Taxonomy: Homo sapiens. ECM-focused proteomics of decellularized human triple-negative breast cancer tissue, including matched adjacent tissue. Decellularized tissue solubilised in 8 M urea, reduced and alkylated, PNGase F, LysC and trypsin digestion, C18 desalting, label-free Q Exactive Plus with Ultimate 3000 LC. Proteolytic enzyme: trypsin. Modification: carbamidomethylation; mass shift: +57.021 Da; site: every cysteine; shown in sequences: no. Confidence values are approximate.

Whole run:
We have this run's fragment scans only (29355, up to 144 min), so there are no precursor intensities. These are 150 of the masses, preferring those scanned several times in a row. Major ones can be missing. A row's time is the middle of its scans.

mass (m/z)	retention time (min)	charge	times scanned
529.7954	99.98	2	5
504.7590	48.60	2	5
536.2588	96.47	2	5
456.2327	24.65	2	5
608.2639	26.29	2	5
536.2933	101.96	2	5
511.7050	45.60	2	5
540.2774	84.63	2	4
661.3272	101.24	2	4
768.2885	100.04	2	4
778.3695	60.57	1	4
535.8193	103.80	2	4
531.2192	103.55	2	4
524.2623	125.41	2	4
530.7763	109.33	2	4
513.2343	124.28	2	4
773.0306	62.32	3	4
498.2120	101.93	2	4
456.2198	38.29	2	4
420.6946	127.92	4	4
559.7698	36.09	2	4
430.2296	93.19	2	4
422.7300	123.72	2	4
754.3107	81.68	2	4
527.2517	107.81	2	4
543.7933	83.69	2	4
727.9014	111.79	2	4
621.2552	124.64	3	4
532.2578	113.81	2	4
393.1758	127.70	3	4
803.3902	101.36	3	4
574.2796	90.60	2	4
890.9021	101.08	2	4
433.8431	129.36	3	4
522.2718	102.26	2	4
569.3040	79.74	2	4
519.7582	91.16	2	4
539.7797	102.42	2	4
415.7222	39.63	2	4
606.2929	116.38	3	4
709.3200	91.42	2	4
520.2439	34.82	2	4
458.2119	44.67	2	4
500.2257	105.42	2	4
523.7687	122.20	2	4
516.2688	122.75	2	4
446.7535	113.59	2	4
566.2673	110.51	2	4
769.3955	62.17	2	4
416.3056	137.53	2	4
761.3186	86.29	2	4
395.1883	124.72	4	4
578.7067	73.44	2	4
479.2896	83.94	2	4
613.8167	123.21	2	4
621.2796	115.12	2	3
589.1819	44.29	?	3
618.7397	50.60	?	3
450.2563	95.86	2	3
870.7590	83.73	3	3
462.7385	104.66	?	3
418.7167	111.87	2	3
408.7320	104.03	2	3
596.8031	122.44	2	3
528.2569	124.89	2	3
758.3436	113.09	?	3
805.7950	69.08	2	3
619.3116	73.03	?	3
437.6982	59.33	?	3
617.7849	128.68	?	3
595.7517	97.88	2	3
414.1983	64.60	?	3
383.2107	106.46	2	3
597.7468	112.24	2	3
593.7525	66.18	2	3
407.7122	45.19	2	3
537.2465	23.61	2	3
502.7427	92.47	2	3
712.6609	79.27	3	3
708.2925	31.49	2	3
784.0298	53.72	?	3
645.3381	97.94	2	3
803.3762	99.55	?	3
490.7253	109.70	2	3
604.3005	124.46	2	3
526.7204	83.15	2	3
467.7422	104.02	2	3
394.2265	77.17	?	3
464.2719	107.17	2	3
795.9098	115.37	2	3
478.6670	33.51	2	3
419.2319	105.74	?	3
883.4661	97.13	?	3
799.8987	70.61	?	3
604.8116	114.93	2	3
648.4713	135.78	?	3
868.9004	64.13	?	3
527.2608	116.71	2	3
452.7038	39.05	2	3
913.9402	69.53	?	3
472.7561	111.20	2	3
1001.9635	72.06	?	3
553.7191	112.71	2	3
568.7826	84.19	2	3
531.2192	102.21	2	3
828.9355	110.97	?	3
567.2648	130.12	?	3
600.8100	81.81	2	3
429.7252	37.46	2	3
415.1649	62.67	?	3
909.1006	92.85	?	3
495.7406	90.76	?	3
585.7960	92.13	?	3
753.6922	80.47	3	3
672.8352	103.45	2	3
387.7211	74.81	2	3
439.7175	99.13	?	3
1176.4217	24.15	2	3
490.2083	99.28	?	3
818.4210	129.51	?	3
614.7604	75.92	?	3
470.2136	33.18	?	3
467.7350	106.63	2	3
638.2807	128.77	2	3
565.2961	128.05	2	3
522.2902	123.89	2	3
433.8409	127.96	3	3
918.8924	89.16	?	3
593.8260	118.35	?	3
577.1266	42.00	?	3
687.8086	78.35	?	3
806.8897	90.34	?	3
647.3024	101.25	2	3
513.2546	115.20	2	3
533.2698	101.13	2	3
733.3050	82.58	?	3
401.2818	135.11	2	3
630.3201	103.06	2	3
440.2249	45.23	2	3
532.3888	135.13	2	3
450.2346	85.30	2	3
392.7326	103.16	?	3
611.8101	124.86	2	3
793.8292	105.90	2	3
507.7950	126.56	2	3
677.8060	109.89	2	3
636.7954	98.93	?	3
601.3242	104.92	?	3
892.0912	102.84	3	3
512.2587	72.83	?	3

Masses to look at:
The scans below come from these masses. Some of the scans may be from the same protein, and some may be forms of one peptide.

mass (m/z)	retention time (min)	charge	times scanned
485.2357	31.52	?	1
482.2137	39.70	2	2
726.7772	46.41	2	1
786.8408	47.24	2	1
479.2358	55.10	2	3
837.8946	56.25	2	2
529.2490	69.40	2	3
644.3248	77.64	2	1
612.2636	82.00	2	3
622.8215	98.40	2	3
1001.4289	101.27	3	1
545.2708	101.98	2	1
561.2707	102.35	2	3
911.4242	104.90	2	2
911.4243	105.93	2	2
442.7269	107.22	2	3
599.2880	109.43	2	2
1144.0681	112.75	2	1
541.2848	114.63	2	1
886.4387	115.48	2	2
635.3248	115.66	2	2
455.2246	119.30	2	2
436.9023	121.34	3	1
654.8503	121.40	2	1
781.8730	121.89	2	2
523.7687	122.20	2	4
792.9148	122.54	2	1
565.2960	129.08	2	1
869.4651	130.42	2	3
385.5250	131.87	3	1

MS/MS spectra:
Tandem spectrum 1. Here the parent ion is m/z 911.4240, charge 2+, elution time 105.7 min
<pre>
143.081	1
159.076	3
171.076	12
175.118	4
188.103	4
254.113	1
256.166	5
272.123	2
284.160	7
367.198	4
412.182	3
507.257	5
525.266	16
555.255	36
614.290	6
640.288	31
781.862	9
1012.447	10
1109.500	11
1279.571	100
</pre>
Hits:
1. TGTP(+15.99)GLP(+15.99)GPP(+15.99)GPMGPP(+15.99)GDR	30%
From: Collagen alpha-1(XII) chain (COL12A1, Q99715), if the peptide is right
Fragment ions:
143.081,internal P(+15.99)G-CO
159.076,b2
171.076,internal P(+15.99)G
175.118,y1
254.113,internal GTP(+15.99)-H2O
272.123,internal GTP(+15.99)
284.160,internal P(+15.99)GL
412.182,b5-H2O
525.266,b6-H2O
555.255,y11^2
614.290,y6
640.288,y13^2
781.862,y16^2
1012.447,y10
1109.500,y11
1279.571,y13

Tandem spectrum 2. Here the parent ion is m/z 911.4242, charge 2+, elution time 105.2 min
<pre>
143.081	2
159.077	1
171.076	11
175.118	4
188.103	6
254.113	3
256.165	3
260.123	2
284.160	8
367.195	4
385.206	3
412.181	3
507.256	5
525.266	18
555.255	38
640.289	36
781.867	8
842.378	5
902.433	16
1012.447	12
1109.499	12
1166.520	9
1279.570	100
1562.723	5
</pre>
Hits:
1. TGTP(+15.99)GLP(+15.99)GPP(+15.99)GPMGPP(+15.99)GDR	30%
From: Collagen alpha-1(XII) chain (COL12A1, Q99715), if the peptide is right
Fragment ions:
143.081,internal P(+15.99)G-CO
159.077,b2
171.076,internal P(+15.99)G
175.118,y1
260.123,b3
284.160,internal P(+15.99)GL
385.206,internal TP(+15.99)GL
412.181,b5-H2O
525.266,b6-H2O
555.255,y11^2
640.289,y13^2
781.867,y16^2
842.378,y8
1012.447,y10
1109.499,y11
1166.520,y12
1279.570,y13
1562.723,y16

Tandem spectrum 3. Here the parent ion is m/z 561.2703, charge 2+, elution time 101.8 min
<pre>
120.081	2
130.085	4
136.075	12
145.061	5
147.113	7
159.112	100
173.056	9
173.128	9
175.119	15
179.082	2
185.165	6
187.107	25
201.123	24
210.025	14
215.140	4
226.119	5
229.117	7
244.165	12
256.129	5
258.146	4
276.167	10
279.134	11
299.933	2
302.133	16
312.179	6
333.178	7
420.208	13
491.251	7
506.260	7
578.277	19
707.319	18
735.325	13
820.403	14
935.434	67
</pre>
Hits:
1. SVDLESASGEK	99%
From: Tenascin (TNC, P24821)
Fragment ions:
130.085,y1-NH3
145.061,internal SG
147.113,y1
159.112,a2
187.107,b2
201.123,internal DL-CO
229.117,internal DL
258.146,y2-H2O
302.133,b3
333.178,y3
420.208,y4
491.251,y5
578.277,y6
707.319,y7
820.403,y8
935.434,y9

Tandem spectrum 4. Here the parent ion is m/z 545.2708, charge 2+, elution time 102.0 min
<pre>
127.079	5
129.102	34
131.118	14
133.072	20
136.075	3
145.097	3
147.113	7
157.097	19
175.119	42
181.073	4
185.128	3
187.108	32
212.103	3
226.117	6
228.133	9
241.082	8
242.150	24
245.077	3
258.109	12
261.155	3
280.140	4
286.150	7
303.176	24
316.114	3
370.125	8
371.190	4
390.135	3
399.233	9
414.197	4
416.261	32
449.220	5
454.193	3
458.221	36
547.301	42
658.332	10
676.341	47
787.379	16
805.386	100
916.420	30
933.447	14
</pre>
Hits:
1. (+43.01)-LQEEMLQR	90%
From: Vimentin (VIM, P08670)
Fragment ions:
129.102,a1
157.097,b1
175.119,y1
242.150,internal LQ
258.109,internal QE
286.150,y2-NH3
303.176,y2
390.135,internal EEM
399.233,y3-NH3
414.197,b3
416.261,y3
458.221,y7-H2O^2
547.301,y4
658.332,y5-H2O
676.341,y5
805.386,y6
916.420,y7-NH3
933.447,y7

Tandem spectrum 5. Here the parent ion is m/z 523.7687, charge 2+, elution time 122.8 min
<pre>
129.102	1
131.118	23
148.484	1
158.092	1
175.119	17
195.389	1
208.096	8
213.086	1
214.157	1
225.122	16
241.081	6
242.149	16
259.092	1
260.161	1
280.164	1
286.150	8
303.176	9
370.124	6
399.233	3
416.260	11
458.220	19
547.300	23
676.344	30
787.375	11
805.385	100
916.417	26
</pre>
Relative to scan 4, the neutral mass is about 43.00 Da lighter. Recurring here: scan 4's y1, y2, y3, y4, y5 and y6.
Hits:
1. LQEEMLQR	99%
From: Vimentin (VIM, P08670)
Fragment ions:
158.092,y1-NH3
175.119,y1
214.157,a2
225.122,b2-NH3
241.081,internal EE-H2O
242.149,b2
259.092,internal EE
286.150,y2-NH3
303.176,y2
399.233,y3-NH3
416.260,y3
458.220,y7-H2O^2
547.300,y4
676.344,y5
787.375,y6-H2O
805.385,y6
916.417,y7-NH3

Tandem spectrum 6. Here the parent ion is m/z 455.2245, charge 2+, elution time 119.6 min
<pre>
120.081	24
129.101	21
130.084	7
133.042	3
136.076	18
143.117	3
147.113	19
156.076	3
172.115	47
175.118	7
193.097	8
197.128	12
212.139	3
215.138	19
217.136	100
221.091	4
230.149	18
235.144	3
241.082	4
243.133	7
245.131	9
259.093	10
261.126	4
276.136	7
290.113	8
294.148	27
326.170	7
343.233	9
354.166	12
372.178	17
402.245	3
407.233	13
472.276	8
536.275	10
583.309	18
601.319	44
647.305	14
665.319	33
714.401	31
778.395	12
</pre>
Hits:
1. MLEEIM(+15.99)K	99%
From: Fibrinogen gamma chain (FGG, P02679)
Fragment ions:
129.101,y1-H2O
130.084,y1-NH3
147.113,y1
217.136,a2
230.149,y2-CH4SO
245.131,b2
276.136,y2-H2O
294.148,y2
343.233,y3-CH4SO
354.166,internal LEE-H2O
372.178,internal LEE
407.233,y3
472.276,y4-CH4SO
536.275,y4
601.319,y5-CH4SO
647.305,y5-H2O
665.319,y5
714.401,y6-CH4SO
778.395,y6

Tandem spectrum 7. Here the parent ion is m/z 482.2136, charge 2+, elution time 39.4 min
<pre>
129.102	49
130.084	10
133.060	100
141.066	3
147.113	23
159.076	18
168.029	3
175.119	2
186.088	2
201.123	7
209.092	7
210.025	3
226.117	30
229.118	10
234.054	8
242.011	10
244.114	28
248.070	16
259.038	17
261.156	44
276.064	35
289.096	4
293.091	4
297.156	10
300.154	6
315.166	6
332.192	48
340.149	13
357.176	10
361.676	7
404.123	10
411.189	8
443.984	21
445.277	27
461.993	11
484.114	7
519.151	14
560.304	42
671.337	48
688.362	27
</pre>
Hits:
1. DCQDIANK	99%
From: Fibrinogen gamma chain (FGG, P02679)
Fragment ions:
129.102,y1-H2O
130.084,y1-NH3
147.113,y1
186.088,internal AN
201.123,internal DI-CO
229.118,internal DI
248.070,a2
261.156,y2
276.064,b2
289.096,internal CQ
300.154,internal DIA
315.166,y3-NH3
332.192,y3
357.176,internal QDI
404.123,b3
445.277,y4
519.151,b4
560.304,y5
671.337,y6-NH3
688.362,y6

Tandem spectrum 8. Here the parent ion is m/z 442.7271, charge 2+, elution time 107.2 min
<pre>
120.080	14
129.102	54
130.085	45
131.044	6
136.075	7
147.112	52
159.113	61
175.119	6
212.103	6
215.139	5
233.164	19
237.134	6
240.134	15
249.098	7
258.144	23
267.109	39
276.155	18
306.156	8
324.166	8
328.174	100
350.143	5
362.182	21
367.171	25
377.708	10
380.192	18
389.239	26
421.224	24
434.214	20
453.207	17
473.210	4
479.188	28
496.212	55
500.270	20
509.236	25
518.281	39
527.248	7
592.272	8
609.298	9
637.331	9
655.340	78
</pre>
Hits:
1. (+43.01)-SVHELEK	90%
From: Myosin-9 (MYH9, P35579)
Fragment ions:
129.102,y1-H2O
130.085,y1-NH3
131.044,b1
147.112,y1
212.103,b2-H2O
237.134,internal VH
249.098,internal HE-H2O
258.144,y2-H2O
267.109,internal HE
276.155,y2
328.174,y5^2
362.182,internal HEL-H2O
367.171,b3
377.708,y6^2
380.192,internal HEL
389.239,y3
434.214,precursor-NH3^2
496.212,b4
500.270,y4-H2O
509.236,internal HELE
518.281,y4
609.298,b5
637.331,y5-H2O
655.340,y5

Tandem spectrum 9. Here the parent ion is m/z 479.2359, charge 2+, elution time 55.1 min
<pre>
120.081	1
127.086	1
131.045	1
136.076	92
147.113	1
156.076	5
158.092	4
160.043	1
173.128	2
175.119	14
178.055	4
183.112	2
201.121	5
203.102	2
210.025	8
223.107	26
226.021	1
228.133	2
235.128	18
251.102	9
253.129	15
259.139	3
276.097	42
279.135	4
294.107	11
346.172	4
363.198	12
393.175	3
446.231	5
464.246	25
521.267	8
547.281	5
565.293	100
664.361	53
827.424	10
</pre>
Hits:
1. (+43.01)-SYVTTSTR	90%
From: Vimentin (VIM, P08670)
Fragment ions:
131.045,b1
136.076,imm(Y)
158.092,y1-NH3
173.128,internal VT-CO
175.119,y1
183.112,internal VT-H2O
201.121,internal VT
203.102,internal TT
259.139,y2-NH3
276.097,b2-H2O
294.107,b2
346.172,y3-NH3
363.198,y3
393.175,b3
446.231,y4-H2O
464.246,y4
547.281,y5-H2O
565.293,y5
664.361,y6
827.424,y7

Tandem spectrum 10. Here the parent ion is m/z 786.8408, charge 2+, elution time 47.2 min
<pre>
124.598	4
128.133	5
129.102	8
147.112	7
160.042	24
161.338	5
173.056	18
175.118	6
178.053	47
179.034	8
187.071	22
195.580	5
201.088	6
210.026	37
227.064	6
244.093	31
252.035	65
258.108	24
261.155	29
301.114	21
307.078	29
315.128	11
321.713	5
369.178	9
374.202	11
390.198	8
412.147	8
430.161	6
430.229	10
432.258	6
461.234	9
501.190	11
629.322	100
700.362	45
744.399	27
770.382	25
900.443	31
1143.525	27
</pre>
Hits:
1. (+43.01)-EAGEGGEAEAPAAEGGK	90%
From: Myristoylated alanine-rich C-kinase substrate (MARCKS, P29966)
Fragment ions:
129.102,y1-H2O
147.112,y1
173.056,b1
187.071,internal GE
201.088,internal EA
244.093,b2
258.108,internal AGE
261.155,y3
301.114,b3
315.128,internal AGEG
369.178,internal AEAP
390.198,y4
412.147,b4-H2O
430.161,b4
461.234,y5
629.322,y7
700.362,y8
900.443,y10
1143.525,y13

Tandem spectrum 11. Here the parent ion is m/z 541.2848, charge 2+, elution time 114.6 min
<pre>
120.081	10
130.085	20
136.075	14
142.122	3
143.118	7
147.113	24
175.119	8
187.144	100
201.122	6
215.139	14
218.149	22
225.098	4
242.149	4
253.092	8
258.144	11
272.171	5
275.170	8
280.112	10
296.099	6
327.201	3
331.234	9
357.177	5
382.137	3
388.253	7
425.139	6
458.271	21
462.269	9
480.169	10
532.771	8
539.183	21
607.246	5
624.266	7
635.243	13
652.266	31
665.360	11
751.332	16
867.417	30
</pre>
Hits:
1. (+43.01)-DHENIVIAK	90%
From: Protein disulfide-isomerase (P4HB, P07237)
Fragment ions:
130.085,y1-NH3
147.113,y1
201.122,y2-NH3
218.149,y2
296.099,b2
327.201,internal NIV
331.234,y3
357.177,internal ENI
425.139,b3
462.269,y8^2
532.771,precursor-NH3^2
539.183,b4
635.243,b5-NH3
652.266,b5
751.332,b6

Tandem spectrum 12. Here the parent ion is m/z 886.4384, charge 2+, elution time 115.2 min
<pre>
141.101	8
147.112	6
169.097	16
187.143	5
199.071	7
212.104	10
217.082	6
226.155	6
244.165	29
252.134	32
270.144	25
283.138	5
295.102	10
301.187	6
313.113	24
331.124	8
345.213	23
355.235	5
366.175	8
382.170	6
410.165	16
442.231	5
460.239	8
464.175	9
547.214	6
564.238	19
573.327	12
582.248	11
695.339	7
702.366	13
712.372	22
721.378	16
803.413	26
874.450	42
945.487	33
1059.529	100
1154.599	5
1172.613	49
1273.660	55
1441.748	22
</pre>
Hits:
1. ESNPATINAATELDTPK	99%
From: Tenascin (TNC, P24821)
Fragment ions:
141.101,internal PA-CO
147.112,y1
169.097,internal PA
199.071,b2-H2O
212.104,internal NP
217.082,b2
226.155,y2-H2O
244.165,y2
252.134,internal PAT-H2O
270.144,internal PAT
283.138,internal NPA
313.113,b3-H2O
331.124,b3
345.213,y3
410.165,b4-H2O
442.231,y4-H2O
460.239,y4
573.327,y5
582.248,b6-H2O
695.339,b7-H2O
702.366,y6
712.372,y14-H2O^2
721.378,y14^2
803.413,y7
874.450,y8
945.487,y9
1059.529,y10
1154.599,y11-H2O
1172.613,y11
1273.660,y12
1441.748,y14

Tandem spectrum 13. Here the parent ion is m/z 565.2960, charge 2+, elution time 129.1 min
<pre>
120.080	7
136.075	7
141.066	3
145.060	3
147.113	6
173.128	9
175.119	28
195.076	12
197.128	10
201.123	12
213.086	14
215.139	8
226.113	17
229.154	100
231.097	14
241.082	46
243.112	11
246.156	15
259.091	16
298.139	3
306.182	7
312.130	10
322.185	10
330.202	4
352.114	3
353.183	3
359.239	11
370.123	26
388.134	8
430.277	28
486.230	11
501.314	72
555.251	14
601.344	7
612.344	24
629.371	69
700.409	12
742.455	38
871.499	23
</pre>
Hits:
1. EEELQAALAR	99%
From: Myosin-9 (MYH9, P35579) (or a close relative)
Fragment ions:
175.119,y1
231.097,a2
241.082,b2-H2O
246.156,y2
259.091,b2
359.239,y3
370.123,b3-H2O
388.134,b3
430.277,y4
501.314,y5
612.344,y6-NH3
629.371,y6
742.455,y7
871.499,y8

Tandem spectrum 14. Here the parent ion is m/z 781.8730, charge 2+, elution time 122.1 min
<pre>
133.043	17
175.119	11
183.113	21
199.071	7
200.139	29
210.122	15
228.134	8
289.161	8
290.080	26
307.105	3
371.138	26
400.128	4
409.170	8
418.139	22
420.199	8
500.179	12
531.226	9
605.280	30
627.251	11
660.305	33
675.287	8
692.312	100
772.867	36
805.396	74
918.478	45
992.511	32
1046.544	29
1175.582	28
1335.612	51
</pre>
Hits:
1. QVCEQLISGQMNR	99%
From: Collagen alpha-1(XII) chain (COL12A1, Q99715)
Fragment ions:
133.043,imm(C(cam))
175.119,y1
200.139,a2
210.122,b2-H2O
228.134,b2
289.161,y2
290.080,internal CE
371.138,b3-NH3
400.128,internal CEQ-H2O
418.139,internal CEQ
420.199,y3
500.179,b4-NH3
531.226,internal CEQL
605.280,y5
627.251,b5-H2O
675.287,y6-NH3
692.312,y6
772.867,precursor-H2O^2
805.396,y7
918.478,y8
1046.544,y9
1175.582,y10
1335.612,y11

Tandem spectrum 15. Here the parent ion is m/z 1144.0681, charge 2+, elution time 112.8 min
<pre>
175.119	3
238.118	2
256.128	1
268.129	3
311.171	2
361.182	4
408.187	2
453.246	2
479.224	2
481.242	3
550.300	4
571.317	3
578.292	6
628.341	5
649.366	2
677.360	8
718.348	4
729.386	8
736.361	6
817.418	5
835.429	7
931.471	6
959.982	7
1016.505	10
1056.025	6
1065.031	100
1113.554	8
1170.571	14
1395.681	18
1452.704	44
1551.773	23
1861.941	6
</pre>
Hits:
1. TGPP(+15.99)GPGGVVGPQGPTGETGPIGER	75%
From: Collagen alpha-1(XI) chain (COL11A1, P12107), if the peptide is right
Fragment ions:
175.119,y1
238.118,b3-H2O
256.128,b3
268.129,internal GPP(+15.99)
311.171,internal PGGV
361.182,y3
408.187,b5-H2O
479.224,internal PP(+15.99)GPGG
481.242,internal PQGPT
571.317,y5
628.341,y6
718.348,b9-H2O
729.386,y7
736.361,b9
817.418,b10-H2O
835.429,b10
931.471,y20^2
959.982,y21^2
1016.505,y10
1056.025,y23-H2O^2
1065.031,y23^2
1113.554,y11
1170.571,y12
1395.681,y14
1452.704,y15
1551.773,y16
1861.941,y20

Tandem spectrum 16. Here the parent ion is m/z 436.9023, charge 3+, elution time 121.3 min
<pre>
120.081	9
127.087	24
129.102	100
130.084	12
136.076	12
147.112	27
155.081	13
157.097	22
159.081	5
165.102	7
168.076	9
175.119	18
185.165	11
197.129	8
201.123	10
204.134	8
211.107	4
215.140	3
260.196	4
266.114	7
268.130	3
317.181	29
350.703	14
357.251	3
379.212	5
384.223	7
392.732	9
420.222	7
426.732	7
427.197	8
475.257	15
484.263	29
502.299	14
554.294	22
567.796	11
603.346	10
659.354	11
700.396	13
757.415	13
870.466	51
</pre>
Hits:
1. GVQGPP(+15.99)GPTGKP(+15.99)GK	90%
From: Collagen alpha-1(XI) chain (COL11A1, P12107)
Fragment ions:
127.087,internal GP-CO
129.102,a2
130.084,y1-NH3
147.112,y1
155.081,internal GP
157.097,b2
204.134,y2
211.107,internal PP(+15.99)
268.130,b3-NH3
317.181,y3
350.703,y7^2
379.212,y8^2
384.223,internal PTGK
426.732,y9-H2O^2
475.257,y10-H2O^2
484.263,y10^2
502.299,y5
554.294,internal P(+15.99)GPTGK
567.796,y12-H2O^2
603.346,y6
700.396,y7
757.415,y8
870.466,y9

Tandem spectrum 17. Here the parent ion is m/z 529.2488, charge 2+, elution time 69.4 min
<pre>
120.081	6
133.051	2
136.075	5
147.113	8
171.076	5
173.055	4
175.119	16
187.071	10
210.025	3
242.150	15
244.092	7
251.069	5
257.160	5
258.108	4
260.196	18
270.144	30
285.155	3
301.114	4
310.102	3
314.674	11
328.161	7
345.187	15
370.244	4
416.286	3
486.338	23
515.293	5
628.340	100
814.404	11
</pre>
Hits:
1. GDAGEP(+15.99)GLP(+15.99)GR	75%
From: Collagen alpha-1(XII) chain (COL12A1, Q99715), if the peptide is right
Fragment ions:
171.076,internal P(+15.99)G
173.055,b2
175.119,y1
187.071,internal DA
244.092,b3
258.108,internal AGE
301.114,b4
314.674,y6^2
328.161,y3-NH3
345.187,y3
515.293,y5
628.340,y6
814.404,y8

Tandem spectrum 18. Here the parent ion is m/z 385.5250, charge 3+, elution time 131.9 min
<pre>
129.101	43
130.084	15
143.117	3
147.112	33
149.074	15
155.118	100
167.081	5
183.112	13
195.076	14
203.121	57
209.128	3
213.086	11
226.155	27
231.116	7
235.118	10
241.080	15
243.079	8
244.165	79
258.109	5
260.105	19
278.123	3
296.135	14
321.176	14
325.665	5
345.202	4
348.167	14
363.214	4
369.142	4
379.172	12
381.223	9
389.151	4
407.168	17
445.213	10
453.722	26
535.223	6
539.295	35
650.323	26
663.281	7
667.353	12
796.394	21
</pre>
Hits:
1. VMQEQGTHPK	99%
From: Myosin-9 (MYH9, P35579)
Fragment ions:
129.101,y1-H2O
130.084,y1-NH3
147.112,y1
203.121,a2
226.155,y2-H2O
231.116,b2
235.118,internal HP
244.165,y2
258.109,internal QE
260.105,internal MQ
278.123,internal GTH-H2O
296.135,internal GTH
325.665,y6-NH3^2
363.214,y3-H2O
381.223,y3
389.151,internal MQE
453.722,y8-H2O^2
539.295,y5
650.323,y6-NH3
667.353,y6
796.394,y7

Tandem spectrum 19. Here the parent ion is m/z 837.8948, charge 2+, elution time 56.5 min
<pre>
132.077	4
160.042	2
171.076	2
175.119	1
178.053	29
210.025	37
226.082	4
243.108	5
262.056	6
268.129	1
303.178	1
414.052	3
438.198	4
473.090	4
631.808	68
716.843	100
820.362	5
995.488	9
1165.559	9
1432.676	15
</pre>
Hits:
1. NQP(+15.99)GPP(+15.99)GPP(+15.99)GPP(+15.99)GSAGAR	30%
From: Collagen alpha-1(XII) chain (COL12A1, Q99715), if the peptide is right
Fragment ions:
171.076,internal P(+15.99)G
175.119,y1
226.082,b2-NH3
243.108,b2
268.129,internal P(+15.99)GP
303.178,y3
438.198,internal P(+15.99)GPP(+15.99)G
631.808,y14^2
716.843,y16^2
995.488,y11
1165.559,y13
1432.676,y16

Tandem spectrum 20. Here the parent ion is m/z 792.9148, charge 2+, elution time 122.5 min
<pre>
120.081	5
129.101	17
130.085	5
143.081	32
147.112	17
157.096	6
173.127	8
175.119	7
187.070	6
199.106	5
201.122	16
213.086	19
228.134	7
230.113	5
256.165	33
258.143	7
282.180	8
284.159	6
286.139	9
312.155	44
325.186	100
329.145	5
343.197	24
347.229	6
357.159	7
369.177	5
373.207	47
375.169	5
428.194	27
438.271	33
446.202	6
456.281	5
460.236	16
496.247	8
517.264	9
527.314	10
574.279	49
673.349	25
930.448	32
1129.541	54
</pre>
Hits:
1. (+43.01)-VLSLAQEQVGGSPEK	90%
From: Complement C4-B (C4B, P0C0L5) (or a close relative)
Fragment ions:
129.101,y1-H2O
130.085,y1-NH3
143.081,b1
147.112,y1
157.096,internal VG
173.127,internal LS-CO
201.122,internal LS
228.134,internal QV
256.165,b2
258.143,y2-H2O
325.186,b3-H2O
329.145,internal AQE
343.197,b3
373.207,y3
438.271,b4-H2O
456.281,b4
460.236,y4
517.264,y5
527.314,b5
574.279,y6
673.349,y7
930.448,y9
1129.541,y11

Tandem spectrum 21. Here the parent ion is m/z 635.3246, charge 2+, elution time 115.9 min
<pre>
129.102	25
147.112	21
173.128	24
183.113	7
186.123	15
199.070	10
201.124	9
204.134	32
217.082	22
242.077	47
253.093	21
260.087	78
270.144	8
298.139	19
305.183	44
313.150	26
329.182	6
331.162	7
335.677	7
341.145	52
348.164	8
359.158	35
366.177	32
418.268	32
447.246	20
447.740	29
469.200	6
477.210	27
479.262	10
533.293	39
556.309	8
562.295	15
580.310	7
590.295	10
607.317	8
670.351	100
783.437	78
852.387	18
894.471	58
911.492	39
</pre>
Hits:
1. (+43.01)-DTVQIHDITGK	85%
From: Fibrinogen gamma chain (FGG, P02679)
Fragment ions:
129.102,y1-H2O
147.112,y1
173.128,internal TV-CO
183.113,internal TV-H2O
186.123,y2-H2O
201.124,internal TV
204.134,y2
242.077,b2-H2O
253.093,internal HD
260.087,b2
305.183,y3
329.182,internal TVQ
331.162,a3
335.677,y6^2
341.145,b3-H2O
359.158,b3
366.177,internal IHD
418.268,y4
447.246,y8-H2O^2
447.740,y8-NH3^2
469.200,b4-H2O
479.262,internal IHDI
533.293,y5
556.309,y10^2
670.351,y6
783.437,y7
852.387,b7
894.471,y8-NH3
911.492,y8

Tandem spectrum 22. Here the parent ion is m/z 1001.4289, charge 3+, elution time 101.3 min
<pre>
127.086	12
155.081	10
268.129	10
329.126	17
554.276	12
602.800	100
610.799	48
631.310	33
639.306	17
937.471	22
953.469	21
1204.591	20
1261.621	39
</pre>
Hits:
1. CPAFP(+15.99)NSCTCTQDSVGPP(+15.99)GPP(+15.99)GPAGGP(+15.99)GAK	25%
From: Collagen alpha-1(XII) chain (COL12A1, Q99715), if the peptide is right
Fragment ions:
127.086,internal GP-CO
155.081,internal GP
268.129,internal GPP(+15.99)
329.126,b3
554.276,y13^2
602.800,y14^2
631.310,y15^2
937.471,y11
1204.591,y14
1261.621,y15

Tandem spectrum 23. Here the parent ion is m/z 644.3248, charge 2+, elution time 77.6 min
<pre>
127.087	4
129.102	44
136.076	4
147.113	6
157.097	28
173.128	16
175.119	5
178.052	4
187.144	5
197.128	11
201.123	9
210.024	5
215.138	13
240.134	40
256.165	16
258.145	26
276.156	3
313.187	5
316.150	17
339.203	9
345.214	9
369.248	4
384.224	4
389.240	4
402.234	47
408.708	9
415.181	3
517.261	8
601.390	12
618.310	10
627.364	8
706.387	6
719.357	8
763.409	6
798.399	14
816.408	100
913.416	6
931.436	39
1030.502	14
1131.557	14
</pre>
Hits:
1. (+43.01)-ITVDPTTDGPTK	85%
From: Collagen alpha-1(XII) chain (COL12A1, Q99715)
Fragment ions:
129.102,a1
147.113,y1
157.097,b1
173.128,internal TV-CO
201.123,internal TV
240.134,b2-H2O
258.145,b2
316.150,internal TVD
339.203,b3-H2O
345.214,y3
384.224,y4-H2O
402.234,y4
408.708,y8^2
415.181,internal DPTT
517.261,y5
618.310,y6
719.357,y7
798.399,y8-H2O
816.408,y8
931.436,y9
1030.502,y10
1131.557,y11

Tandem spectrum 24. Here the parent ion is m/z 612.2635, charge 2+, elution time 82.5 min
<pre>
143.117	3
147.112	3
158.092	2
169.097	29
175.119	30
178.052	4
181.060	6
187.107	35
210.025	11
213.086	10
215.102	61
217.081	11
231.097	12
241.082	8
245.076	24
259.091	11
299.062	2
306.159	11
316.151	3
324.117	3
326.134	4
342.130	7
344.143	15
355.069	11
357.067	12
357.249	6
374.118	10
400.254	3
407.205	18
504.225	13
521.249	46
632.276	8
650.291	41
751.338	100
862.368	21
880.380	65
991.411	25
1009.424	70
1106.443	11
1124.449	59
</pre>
Hits:
1. VDEETENTMR	99%
From: Collagen alpha-1(XII) chain (COL12A1, Q99715)
Fragment ions:
158.092,y1-NH3
175.119,y1
187.107,a2
213.086,internal ET-H2O
215.102,b2
217.081,internal DE-CO
231.097,internal ET
241.082,internal EE-H2O
245.076,internal DE
259.091,internal EE
306.159,y2
316.151,a3
326.134,b3-H2O
344.143,b3
374.118,internal DEE
407.205,y3
504.225,y4-NH3
521.249,y4
632.276,y5-H2O
650.291,y5
751.338,y6
862.368,y7-H2O
880.380,y7
991.411,y8-H2O
1009.424,y8
1106.443,y9-H2O
1124.449,y9

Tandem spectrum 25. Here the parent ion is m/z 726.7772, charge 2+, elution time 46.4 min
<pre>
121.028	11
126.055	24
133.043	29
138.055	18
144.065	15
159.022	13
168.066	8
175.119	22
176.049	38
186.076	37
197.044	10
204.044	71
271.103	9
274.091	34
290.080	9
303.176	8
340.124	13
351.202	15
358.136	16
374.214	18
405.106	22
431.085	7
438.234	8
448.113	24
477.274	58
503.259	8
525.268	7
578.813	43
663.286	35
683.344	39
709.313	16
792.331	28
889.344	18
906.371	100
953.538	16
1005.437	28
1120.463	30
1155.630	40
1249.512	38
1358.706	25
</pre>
Hits:
1. (+43.01)-CEDVNECEAQR	90%
From: Fibulin-2 (FBLN2, P98095)
Fragment ions:
133.043,imm(C(cam))
175.119,y1
176.049,a1
204.044,b1
290.080,internal EC
303.176,y2
374.214,y3
448.113,b3
503.259,y4
663.286,y5
792.331,y6
889.344,y7-NH3
906.371,y7
1005.437,y8
1120.463,y9
1249.512,y10

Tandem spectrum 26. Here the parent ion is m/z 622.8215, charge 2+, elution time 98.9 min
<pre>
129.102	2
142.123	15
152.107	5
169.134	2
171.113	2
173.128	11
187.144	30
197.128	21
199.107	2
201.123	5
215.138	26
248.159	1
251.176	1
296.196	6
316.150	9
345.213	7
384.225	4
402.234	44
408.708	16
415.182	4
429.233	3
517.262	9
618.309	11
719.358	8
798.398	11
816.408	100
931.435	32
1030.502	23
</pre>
Against scan 23, the neutral mass is about 43.01 Da lighter. Shared peaks include that scan's y4, y5, y6, y7, y8, y8^2, y9 and y10. Moved by the same mass: that scan's b2 to 215.138.
Hits:
1. ITVDPTTDGPTK	99%
From: Collagen alpha-1(XII) chain (COL12A1, Q99715)
Fragment ions:
129.102,y1-H2O
171.113,internal PT-CO
173.128,internal TV-CO
187.144,a2
197.128,b2-H2O
199.107,internal PT
201.123,internal TV
215.138,b2
248.159,y2
296.196,b3-H2O
316.150,internal TVD
345.213,y3
384.225,y4-H2O
402.234,y4
408.708,y8^2
415.182,internal DPTT
429.233,b4
517.262,y5
618.309,y6
719.358,y7
798.398,y8-H2O
816.408,y8
931.435,y9
1030.502,y10

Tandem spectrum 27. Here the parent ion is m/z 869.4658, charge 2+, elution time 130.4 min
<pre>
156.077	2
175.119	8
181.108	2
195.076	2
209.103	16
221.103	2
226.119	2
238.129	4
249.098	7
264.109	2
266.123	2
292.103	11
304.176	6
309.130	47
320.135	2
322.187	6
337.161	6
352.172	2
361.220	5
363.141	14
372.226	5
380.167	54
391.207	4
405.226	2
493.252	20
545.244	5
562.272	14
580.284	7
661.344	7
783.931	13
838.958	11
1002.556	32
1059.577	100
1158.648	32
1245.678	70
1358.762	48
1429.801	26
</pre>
Hits:
1. (+43.01)-QHALSVGPQTTTLSVR	85%
From: Collagen alpha-1(XII) chain (COL12A1, Q99715)
Fragment ions:
175.119,y1
181.108,internal HA-CO
209.103,internal HA
226.119,internal PQ
292.103,b2-NH3
309.130,b2
322.187,internal HAL
352.172,a3
361.220,y3
363.141,b3-NH3
380.167,b3
493.252,b4
562.272,b5-H2O
580.284,b5
661.344,b6-H2O
783.931,y15^2
1002.556,y9
1059.577,y10
1158.648,y11
1245.678,y12
1358.762,y13
1429.801,y14

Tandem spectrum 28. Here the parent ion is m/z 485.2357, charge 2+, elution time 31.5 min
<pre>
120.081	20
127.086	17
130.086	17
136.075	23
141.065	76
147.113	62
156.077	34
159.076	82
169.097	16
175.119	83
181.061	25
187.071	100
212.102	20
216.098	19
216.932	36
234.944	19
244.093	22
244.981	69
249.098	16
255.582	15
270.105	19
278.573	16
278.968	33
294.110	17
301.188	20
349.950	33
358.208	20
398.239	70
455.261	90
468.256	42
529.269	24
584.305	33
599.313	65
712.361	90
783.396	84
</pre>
Hits:
1. GEAGAEGPPGK	99%
From: Collagen alpha-1(XI) chain (COL11A1, P12107)
Fragment ions:
130.086,y1-NH3
147.113,y1
159.076,a2
187.071,b2
301.188,y3
398.239,y4
455.261,y5
584.305,y6
712.361,y8
783.396,y9

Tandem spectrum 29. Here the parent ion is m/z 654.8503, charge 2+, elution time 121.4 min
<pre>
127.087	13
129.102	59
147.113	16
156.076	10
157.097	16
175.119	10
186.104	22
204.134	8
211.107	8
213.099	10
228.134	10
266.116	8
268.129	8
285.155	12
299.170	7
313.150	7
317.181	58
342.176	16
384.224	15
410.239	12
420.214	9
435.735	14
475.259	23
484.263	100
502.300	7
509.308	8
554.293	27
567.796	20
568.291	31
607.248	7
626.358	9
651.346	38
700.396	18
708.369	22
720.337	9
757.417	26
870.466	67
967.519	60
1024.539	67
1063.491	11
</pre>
The same neutral mass as scan 16, at another charge and at about the same time. The peaks in common include that scan's y1, y2, y3, y5, y7, y8, y9 and y10^2.
Hits:
1. GVQGPP(+15.99)GPTGKP(+15.99)GK	90%
From: Collagen alpha-1(XI) chain (COL11A1, P12107)
Fragment ions:
129.102,a2
147.113,y1
157.097,b2
204.134,y2
211.107,internal PP(+15.99)
228.134,internal VQ
268.129,b3-NH3
285.155,b3
299.170,y3-H2O
313.150,internal GPTG
317.181,y3
342.176,b4
384.224,internal PTGK
435.735,y9^2
475.259,y10-H2O^2
484.263,y10^2
502.300,y5
554.293,internal P(+15.99)GPTGK
567.796,y12-H2O^2
568.291,y12-NH3^2
700.396,y7
757.417,y8
870.466,y9
967.519,y10
1024.539,y11

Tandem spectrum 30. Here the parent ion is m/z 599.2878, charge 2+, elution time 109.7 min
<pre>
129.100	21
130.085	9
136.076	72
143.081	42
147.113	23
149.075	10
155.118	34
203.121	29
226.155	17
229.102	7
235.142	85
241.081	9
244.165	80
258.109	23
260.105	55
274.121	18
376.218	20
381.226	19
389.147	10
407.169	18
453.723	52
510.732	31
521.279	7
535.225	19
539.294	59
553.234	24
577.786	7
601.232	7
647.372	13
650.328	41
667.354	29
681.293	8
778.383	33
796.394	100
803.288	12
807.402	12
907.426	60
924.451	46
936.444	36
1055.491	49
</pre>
Relative to scan 18, the neutral mass is about 43.01 Da heavier. Recurring here: scan 18's y1, y2, y3, y5, y6 and y7. Moved by the same mass: that scan's b2 to 274.121.
Hits:
1. (+43.01)-VMQEQGTHPK	90%
From: Myosin-9 (MYH9, P35579)
Fragment ions:
129.100,y1-H2O
130.085,y1-NH3
143.081,b1
147.113,y1
226.155,y2-H2O
244.165,y2
258.109,internal QE
260.105,internal MQ
274.121,b2
381.226,y3
389.147,internal MQE
453.723,y8-H2O^2
521.279,y5-H2O
539.294,y5
650.328,y6-NH3
667.354,y6
778.383,y7-H2O
796.394,y7
907.426,y8-NH3
924.451,y8
1055.491,y9

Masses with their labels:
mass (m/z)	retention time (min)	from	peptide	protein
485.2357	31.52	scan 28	GEAGAEGPPGK	COL11A1
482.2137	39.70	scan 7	DCQDIANK	FGG
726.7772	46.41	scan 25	(+43.01)-CEDVNECEAQR	FBLN2
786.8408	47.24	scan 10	(+43.01)-EAGEGGEAEAPAAEGGK	MARCKS
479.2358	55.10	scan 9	(+43.01)-SYVTTSTR	VIM
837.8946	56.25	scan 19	NQP(+15.99)GPP(+15.99)GPP(+15.99)GPP(+15.99)GSAGAR (only a guess)	COL12A1, if the peptide is right
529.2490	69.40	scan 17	GDAGEP(+15.99)GLP(+15.99)GR (uncertain)	COL12A1, if the peptide is right
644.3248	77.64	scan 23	(+43.01)-ITVDPTTDGPTK	COL12A1
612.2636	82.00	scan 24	VDEETENTMR	COL12A1
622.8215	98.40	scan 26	ITVDPTTDGPTK	COL12A1
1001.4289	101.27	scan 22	CPAFP(+15.99)NSCTCTQDSVGPP(+15.99)GPP(+15.99)GPAGGP(+15.99)GAK (only a guess)	COL12A1, if the peptide is right
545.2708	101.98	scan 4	(+43.01)-LQEEMLQR	VIM
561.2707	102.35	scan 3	SVDLESASGEK	TNC
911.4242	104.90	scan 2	TGTP(+15.99)GLP(+15.99)GPP(+15.99)GPMGPP(+15.99)GDR (only a guess)	COL12A1, if the peptide is right
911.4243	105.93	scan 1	TGTP(+15.99)GLP(+15.99)GPP(+15.99)GPMGPP(+15.99)GDR (only a guess)	COL12A1, if the peptide is right
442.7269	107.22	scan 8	(+43.01)-SVHELEK	MYH9
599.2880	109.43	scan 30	(+43.01)-VMQEQGTHPK	MYH9
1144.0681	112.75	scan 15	TGPP(+15.99)GPGGVVGPQGPTGETGPIGER (uncertain)	COL11A1, if the peptide is right
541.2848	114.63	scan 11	(+43.01)-DHENIVIAK	P4HB
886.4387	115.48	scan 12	ESNPATINAATELDTPK	TNC
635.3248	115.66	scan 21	(+43.01)-DTVQIHDITGK	FGG
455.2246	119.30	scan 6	MLEEIM(+15.99)K	FGG
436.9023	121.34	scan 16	GVQGPP(+15.99)GPTGKP(+15.99)GK	COL11A1
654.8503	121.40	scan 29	GVQGPP(+15.99)GPTGKP(+15.99)GK	COL11A1
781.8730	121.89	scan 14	QVCEQLISGQMNR	COL12A1
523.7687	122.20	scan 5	LQEEMLQR	VIM
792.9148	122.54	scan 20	(+43.01)-VLSLAQEQVGGSPEK	C4B (or a close relative)
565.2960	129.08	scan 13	EEELQAALAR	MYH9 (or a close relative)
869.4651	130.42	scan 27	(+43.01)-QHALSVGPQTTTLSVR	COL12A1
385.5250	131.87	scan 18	VMQEQGTHPK	MYH9

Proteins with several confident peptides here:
- Scans 3 and 12: 2 peptides of Tenascin (TNC, P24821). These scans cover residues 65-75 and 973-989 of its 2201 residues.
- Scans 4, 5 and 9: 2 peptides of Vimentin (VIM, P08670). These scans cover residues 29-36 and 189-196 of its 466 residues.
- Scans 6, 7 and 21: 3 peptides of Fibrinogen gamma chain (FGG, P02679). These scans cover residues 115-121 and 167-185 of its 453 residues.
- Scans 8, 13, 18 and 30: 3 peptides of Myosin-9 (MYH9, P35579). These scans cover residues 546-555, 1082-1091 and 1519-1525 of its 1960 residues. 1 of the peptides could also come from a close relative.
- Scans 14, 23, 24, 26 and 27: 4 peptides of Collagen alpha-1(XII) chain (COL12A1, Q99715). These scans cover residues 57-68, 377-392, 1004-1013 and 2910-2922 of its 3063 residues. Scans 1, 2, 17, 19 and 22 may belong here too.
- Scans 16, 28 and 29: 2 peptides of Collagen alpha-1(XI) chain (COL11A1, P12107). These scans cover residues 565-578 and 1381-1391 of its 1806 residues. Scan 15 may belong here too.